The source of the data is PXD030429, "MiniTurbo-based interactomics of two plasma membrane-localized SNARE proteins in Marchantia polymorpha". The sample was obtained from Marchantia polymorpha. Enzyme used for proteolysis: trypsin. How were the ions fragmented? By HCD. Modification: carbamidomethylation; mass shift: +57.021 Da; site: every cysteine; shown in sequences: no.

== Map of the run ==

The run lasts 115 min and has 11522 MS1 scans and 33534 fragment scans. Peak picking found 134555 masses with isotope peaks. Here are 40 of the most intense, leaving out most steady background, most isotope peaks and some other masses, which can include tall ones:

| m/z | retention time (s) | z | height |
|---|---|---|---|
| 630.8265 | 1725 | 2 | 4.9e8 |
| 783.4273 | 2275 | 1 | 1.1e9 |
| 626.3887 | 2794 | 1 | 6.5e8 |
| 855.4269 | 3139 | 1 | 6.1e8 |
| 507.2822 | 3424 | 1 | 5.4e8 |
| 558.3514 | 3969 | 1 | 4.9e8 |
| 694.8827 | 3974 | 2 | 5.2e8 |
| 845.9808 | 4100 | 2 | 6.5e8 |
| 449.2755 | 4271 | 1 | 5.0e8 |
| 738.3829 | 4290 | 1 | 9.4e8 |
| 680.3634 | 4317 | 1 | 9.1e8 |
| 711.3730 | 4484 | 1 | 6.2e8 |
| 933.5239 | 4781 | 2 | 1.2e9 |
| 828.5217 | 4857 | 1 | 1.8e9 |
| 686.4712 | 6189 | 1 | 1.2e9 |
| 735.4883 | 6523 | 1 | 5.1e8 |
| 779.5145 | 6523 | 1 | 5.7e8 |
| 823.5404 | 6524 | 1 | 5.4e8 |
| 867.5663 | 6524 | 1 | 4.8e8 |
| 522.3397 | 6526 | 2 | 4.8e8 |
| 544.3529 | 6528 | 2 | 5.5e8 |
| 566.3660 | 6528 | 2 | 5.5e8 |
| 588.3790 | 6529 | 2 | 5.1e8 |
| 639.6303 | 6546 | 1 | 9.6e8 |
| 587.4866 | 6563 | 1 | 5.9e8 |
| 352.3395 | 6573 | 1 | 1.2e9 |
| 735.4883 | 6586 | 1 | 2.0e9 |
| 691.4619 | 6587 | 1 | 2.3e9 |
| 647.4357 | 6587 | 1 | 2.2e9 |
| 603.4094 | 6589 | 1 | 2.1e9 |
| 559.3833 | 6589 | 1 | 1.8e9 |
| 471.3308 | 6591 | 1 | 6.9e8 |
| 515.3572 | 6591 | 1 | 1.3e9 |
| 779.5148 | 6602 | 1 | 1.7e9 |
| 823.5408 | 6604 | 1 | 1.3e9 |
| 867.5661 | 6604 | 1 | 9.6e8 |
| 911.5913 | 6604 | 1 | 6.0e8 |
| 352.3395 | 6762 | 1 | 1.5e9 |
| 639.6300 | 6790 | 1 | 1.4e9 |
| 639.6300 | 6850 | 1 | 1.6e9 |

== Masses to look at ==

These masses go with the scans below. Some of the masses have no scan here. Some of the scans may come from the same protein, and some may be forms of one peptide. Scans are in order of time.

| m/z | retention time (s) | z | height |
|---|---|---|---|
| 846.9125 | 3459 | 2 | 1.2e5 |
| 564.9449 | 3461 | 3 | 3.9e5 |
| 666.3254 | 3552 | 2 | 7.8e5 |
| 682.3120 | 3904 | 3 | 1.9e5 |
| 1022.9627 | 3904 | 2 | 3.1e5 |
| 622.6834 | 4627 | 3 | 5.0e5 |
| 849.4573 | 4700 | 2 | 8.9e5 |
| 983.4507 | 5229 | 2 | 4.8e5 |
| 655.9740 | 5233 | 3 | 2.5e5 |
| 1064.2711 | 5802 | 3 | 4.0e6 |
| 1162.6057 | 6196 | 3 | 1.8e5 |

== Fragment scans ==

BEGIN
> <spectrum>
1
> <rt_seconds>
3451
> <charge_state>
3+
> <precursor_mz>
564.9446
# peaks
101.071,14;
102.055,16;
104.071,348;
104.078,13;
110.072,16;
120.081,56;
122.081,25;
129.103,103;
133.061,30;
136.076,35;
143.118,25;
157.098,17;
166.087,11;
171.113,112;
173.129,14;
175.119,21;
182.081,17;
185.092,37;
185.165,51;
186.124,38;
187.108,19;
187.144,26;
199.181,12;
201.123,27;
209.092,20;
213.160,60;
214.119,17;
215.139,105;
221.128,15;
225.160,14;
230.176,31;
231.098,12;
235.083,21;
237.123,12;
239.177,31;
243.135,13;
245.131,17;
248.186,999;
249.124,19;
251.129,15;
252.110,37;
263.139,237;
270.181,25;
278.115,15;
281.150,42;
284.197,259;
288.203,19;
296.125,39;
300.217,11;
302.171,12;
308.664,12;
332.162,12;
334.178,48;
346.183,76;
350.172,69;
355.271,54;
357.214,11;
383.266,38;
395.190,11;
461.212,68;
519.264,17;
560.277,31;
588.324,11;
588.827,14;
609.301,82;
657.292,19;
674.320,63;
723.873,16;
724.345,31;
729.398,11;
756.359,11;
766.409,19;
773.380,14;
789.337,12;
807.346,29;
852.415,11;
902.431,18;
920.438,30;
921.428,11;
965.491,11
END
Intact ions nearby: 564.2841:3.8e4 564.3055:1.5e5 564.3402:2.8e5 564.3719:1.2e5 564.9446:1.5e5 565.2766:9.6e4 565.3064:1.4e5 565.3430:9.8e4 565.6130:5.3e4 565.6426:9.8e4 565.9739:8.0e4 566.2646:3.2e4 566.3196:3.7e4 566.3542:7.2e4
Marked peaks:
  175.12 y1
  346.18 y3
  461.21 y4
  560.28 y5
  674.32 y6
  773.38 y7
  186.12 b2
  807.35 b7
  920.44 b8
  657.29 y6-NH3
  756.36 y7-NH3
  789.34 b7-H2O
  902.43 b8-H2O
  102.06 imm E
  120.08 imm F
Assignment: GKFDEETLVNVDGNR, probability 90%
Probably mixed in: NHGPIPILKDPSSYR [z=3] - b2 252.11, b5 519.26, y5 609.30, b7 729.40, y7 852.42

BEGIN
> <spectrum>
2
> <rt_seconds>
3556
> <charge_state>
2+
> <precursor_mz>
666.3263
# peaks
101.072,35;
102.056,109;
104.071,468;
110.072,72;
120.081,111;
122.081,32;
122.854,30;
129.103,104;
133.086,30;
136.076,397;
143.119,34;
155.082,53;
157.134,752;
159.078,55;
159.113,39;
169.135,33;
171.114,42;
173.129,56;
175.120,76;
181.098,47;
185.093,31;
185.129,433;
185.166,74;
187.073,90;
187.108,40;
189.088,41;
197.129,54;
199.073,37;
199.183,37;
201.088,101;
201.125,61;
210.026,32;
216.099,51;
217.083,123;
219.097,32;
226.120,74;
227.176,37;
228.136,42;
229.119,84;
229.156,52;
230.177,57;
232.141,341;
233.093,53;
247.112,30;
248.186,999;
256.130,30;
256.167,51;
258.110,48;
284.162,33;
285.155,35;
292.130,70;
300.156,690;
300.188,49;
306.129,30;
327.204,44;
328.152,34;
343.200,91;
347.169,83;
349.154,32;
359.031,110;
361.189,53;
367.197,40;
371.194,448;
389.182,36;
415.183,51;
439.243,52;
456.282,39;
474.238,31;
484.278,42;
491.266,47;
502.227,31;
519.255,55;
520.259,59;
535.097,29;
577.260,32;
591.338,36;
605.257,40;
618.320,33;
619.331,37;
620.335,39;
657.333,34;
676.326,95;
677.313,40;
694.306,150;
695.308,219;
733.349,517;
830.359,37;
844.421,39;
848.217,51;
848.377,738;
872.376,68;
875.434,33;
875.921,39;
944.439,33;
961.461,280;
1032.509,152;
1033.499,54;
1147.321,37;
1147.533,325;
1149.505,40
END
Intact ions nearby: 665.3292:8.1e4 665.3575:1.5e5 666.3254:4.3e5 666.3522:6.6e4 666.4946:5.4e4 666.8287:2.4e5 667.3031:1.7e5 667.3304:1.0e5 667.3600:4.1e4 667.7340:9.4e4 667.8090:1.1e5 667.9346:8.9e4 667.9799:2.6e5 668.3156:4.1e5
Marked peaks:
  175.12 y1
  232.14 y2
  347.17 y3
  676.33 y6
  733.35 y7
  848.38 y8
  961.46 y9
  1032.51 y10
  1147.53 y11
  185.13 b2
  300.16 b3
  371.19 b4
  484.28 b5
  830.36 y8-H2O
  944.44 y9-NH3
  157.13 a2
  343.20 a4
  456.28 a5
  159.08 internal DA-CO
  187.07 internal DA
  189.09 internal SE-CO
  199.07 internal SE-H2O
  201.13 internal ID-CO
  217.08 internal SE
  229.12 internal ID
  415.18 internal DALD
  102.06 imm E
Assignment: AIDALDGSELDGR, probability 99%

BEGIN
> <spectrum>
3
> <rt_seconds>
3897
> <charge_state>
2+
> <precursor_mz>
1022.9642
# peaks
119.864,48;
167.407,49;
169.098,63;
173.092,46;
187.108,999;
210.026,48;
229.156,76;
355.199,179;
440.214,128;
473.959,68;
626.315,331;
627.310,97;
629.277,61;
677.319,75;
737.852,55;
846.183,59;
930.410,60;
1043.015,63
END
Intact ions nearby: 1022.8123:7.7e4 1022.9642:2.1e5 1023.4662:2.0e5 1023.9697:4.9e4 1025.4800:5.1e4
Marked peaks:
  187.11 y2
  355.20 y4
  626.32 y7
  629.28 b6
  930.41 b9
  169.10 y2-H2O
  440.21 internal PSSPA
Assignment: AADLEEAETSVDSTPSSPAPA, probability 90%

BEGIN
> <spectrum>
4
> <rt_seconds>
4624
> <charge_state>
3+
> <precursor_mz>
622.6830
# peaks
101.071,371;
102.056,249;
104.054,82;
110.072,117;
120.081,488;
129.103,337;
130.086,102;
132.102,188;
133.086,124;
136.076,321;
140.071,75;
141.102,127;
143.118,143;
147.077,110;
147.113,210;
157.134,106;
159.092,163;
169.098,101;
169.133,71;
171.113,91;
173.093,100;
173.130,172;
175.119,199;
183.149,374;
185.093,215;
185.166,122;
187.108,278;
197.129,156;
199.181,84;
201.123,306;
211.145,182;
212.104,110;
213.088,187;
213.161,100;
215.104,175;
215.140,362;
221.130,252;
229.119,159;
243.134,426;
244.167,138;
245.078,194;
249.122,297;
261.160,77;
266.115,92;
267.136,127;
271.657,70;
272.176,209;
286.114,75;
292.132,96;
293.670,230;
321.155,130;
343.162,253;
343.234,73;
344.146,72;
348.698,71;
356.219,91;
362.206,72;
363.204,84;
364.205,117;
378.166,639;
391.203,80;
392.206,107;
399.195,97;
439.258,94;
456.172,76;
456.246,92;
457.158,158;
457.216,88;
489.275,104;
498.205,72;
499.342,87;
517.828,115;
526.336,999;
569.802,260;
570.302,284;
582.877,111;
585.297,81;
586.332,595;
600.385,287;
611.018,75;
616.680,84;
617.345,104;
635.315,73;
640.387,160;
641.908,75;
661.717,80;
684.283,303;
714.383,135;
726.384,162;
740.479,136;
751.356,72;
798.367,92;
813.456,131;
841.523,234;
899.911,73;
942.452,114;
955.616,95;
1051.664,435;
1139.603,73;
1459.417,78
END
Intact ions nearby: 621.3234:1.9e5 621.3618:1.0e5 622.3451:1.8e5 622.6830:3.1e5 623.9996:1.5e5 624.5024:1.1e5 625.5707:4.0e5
Marked peaks: no assignments
Assignment: no confident match

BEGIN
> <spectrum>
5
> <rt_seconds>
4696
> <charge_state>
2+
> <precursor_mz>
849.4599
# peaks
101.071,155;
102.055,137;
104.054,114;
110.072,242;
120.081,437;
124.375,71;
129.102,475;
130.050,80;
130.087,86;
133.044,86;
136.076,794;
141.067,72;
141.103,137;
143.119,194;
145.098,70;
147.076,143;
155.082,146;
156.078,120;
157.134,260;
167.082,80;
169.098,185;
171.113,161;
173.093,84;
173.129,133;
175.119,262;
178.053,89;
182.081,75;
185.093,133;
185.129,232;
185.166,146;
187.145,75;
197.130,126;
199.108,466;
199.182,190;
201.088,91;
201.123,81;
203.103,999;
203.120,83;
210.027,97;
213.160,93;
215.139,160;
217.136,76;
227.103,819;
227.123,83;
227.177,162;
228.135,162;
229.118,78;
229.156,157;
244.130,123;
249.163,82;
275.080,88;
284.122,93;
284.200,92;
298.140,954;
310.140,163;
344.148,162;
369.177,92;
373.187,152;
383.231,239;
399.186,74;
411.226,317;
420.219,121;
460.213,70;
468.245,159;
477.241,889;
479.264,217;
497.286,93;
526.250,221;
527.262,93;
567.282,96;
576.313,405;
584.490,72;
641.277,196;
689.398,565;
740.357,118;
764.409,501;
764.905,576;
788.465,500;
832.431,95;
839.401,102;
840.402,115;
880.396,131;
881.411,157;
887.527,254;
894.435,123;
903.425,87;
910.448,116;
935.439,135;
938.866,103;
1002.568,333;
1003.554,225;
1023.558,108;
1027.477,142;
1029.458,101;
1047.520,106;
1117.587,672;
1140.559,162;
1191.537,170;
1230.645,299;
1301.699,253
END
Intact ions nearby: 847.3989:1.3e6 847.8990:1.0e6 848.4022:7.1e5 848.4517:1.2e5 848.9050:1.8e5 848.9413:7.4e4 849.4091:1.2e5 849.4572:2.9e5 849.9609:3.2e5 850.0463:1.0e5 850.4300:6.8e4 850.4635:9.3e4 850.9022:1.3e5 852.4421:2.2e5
Marked peaks:
  175.12 y1
  420.22 y4
  477.24 y5
  576.31 y6
  689.40 y7
  788.47 y8
  887.53 y9
  1002.57 y10
  1117.59 y11
  1230.65 y12
  1301.70 y13
  764.41 y15++
  171.11 b2
  468.25 b5
  910.45 b9
  460.21 y5-NH3
  143.12 a2
  298.14 internal APE
  344.15 internal IDD
  369.18 internal APEA
  411.23 internal PEAI
  526.25 internal PEAID
  641.28 internal PEAIDD
  102.06 imm E
  764.91 y15++ isotope
Assignment: VAPEAIDDVVLVGGSTR, probability 99%

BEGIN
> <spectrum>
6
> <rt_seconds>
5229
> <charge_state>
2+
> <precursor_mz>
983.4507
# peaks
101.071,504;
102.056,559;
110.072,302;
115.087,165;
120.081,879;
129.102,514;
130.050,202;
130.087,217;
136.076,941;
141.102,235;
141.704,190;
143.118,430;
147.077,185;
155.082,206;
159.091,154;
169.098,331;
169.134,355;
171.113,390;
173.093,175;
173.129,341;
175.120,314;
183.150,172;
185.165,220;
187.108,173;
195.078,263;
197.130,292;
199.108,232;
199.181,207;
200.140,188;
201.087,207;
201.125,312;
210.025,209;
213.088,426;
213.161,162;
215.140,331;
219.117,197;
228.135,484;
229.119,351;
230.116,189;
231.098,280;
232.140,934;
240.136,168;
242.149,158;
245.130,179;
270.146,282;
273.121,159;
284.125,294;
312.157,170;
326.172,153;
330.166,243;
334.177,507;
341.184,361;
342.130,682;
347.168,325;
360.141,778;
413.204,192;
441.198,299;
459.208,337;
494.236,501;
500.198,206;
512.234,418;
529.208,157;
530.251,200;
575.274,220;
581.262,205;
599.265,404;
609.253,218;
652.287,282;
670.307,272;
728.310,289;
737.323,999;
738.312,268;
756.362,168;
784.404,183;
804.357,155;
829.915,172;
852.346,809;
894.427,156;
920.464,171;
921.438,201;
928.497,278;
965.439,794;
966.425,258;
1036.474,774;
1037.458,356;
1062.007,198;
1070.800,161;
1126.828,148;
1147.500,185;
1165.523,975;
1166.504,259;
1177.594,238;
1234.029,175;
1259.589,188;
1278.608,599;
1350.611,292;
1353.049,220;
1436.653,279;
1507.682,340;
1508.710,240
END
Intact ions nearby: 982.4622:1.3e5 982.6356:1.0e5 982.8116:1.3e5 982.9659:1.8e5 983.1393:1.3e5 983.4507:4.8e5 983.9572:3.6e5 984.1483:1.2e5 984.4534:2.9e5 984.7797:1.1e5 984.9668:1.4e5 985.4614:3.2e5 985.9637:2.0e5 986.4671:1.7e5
Marked peaks:
  175.12 y1
  232.14 y2
  347.17 y3
  494.24 y4
  609.25 y5
  737.32 y7
  852.35 y8
  965.44 y9
  1036.47 y10
  1165.52 y11
  1278.61 y12
  1436.65 y14
  1507.68 y15
  231.10 b2
  360.14 b3
  459.21 b4
  530.25 b5
  1147.50 y11-H2O
  213.09 b2-H2O
  342.13 b3-H2O
  441.20 b4-H2O
  512.23 b5-H2O
  599.27 b6-H2O
  670.31 b7-H2O
  102.06 a1
  143.12 internal VA-CO
  171.11 internal VA
  173.09 internal EA-CO
  201.09 internal EA
  201.13 internal EV-CO
  229.12 internal EV
  230.12 internal ASA
  312.16 internal TEV-H2O
  330.17 internal TEV
  120.08 imm F
Assignment: ETEVASAIEALDGADFDGR, probability 90%

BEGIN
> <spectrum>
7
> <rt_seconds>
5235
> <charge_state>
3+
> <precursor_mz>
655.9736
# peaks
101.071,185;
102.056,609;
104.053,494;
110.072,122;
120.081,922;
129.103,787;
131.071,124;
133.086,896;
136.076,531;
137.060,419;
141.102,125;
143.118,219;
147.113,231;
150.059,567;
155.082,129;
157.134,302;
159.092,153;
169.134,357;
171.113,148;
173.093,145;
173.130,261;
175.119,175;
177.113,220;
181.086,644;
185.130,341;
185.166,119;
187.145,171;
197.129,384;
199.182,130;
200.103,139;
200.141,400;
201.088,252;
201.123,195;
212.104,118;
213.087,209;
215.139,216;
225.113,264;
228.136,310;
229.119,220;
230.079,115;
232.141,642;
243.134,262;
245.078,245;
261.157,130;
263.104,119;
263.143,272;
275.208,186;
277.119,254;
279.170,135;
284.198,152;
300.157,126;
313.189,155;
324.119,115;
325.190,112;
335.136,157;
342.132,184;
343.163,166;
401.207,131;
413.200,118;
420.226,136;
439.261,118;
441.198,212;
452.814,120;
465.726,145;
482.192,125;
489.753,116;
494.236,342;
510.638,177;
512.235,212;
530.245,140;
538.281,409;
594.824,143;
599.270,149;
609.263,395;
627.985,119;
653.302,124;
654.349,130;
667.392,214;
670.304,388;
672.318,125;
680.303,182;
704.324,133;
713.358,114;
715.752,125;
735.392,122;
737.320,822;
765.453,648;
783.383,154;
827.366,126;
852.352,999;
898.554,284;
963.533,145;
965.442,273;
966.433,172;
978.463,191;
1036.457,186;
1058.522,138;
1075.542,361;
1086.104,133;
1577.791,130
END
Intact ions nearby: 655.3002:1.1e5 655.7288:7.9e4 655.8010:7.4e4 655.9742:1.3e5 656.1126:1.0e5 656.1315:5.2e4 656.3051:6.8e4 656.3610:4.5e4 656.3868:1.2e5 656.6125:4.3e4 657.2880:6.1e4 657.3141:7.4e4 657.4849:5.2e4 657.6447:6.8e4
The same neutral mass as scan 6, in a different charge state and at about the same time. Recurring here: that scan's y1, y2, y4, y5, y7, y8, y9 and y10.
Marked peaks:
  175.12 y1
  232.14 y2
  494.24 y4
  609.26 y5
  680.30 y6
  737.32 y7
  852.35 y8
  965.44 y9
  1036.46 y10
  530.25 b5
  213.09 b2-H2O
  342.13 b3-H2O
  441.20 b4-H2O
  512.24 b5-H2O
  599.27 b6-H2O
  670.30 b7-H2O
  783.38 b8-H2O
  102.06 a1
  300.16 internal EVA
  401.21 internal TEVA
  120.08 imm F
Assignment: ETEVASAIEALDGADFDGR, probability 99%

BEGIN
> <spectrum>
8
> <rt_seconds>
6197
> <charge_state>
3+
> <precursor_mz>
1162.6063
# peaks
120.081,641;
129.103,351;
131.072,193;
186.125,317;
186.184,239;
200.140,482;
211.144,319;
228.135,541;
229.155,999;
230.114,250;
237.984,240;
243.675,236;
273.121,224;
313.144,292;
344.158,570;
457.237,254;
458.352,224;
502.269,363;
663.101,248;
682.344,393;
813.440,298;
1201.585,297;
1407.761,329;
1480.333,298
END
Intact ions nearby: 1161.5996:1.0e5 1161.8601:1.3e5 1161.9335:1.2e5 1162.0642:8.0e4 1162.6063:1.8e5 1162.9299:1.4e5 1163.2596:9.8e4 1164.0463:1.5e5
Marked peaks: no assignments
Assignment: no peptide assigned

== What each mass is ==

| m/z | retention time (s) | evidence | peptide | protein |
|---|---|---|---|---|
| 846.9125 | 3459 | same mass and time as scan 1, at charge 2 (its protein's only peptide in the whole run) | GKFDEETLVNVDGNR | Uncharacterized protein (A0A176WRG4) (rests on one peptide) |
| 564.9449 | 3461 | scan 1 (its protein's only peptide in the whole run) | GKFDEETLVNVDGNR | Uncharacterized protein (A0A176WRG4) (rests on one peptide) |
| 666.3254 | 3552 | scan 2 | AIDALDGSELDGR | RRM domain-containing protein (A0A176W9H5) |
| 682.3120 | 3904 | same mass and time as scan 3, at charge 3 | AADLEEAETSVDSTPSSPAPA | RRM domain-containing protein (A0A176W9H5) |
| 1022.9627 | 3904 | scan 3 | AADLEEAETSVDSTPSSPAPA | RRM domain-containing protein (A0A176W9H5) |
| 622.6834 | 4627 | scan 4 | not assigned | - |
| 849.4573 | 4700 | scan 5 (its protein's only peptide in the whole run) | VAPEAIDDVVLVGGSTR | Uncharacterized protein (A0A176VLX2) (rests on one peptide) |
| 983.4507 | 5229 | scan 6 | ETEVASAIEALDGADFDGR | RRM domain-containing protein (A0A176W9H5) |
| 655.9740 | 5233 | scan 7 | ETEVASAIEALDGADFDGR | RRM domain-containing protein (A0A176W9H5) |
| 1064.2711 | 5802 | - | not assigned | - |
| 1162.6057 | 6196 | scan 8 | not assigned | - |

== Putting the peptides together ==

- Scans 2, 3, 6 and 7: 3 peptides of RRM domain-containing protein (AXG93_3102s1600, A0A176W9H5). These scans cover residues 73-93, 153-165 and 263-281 of its 302 residues.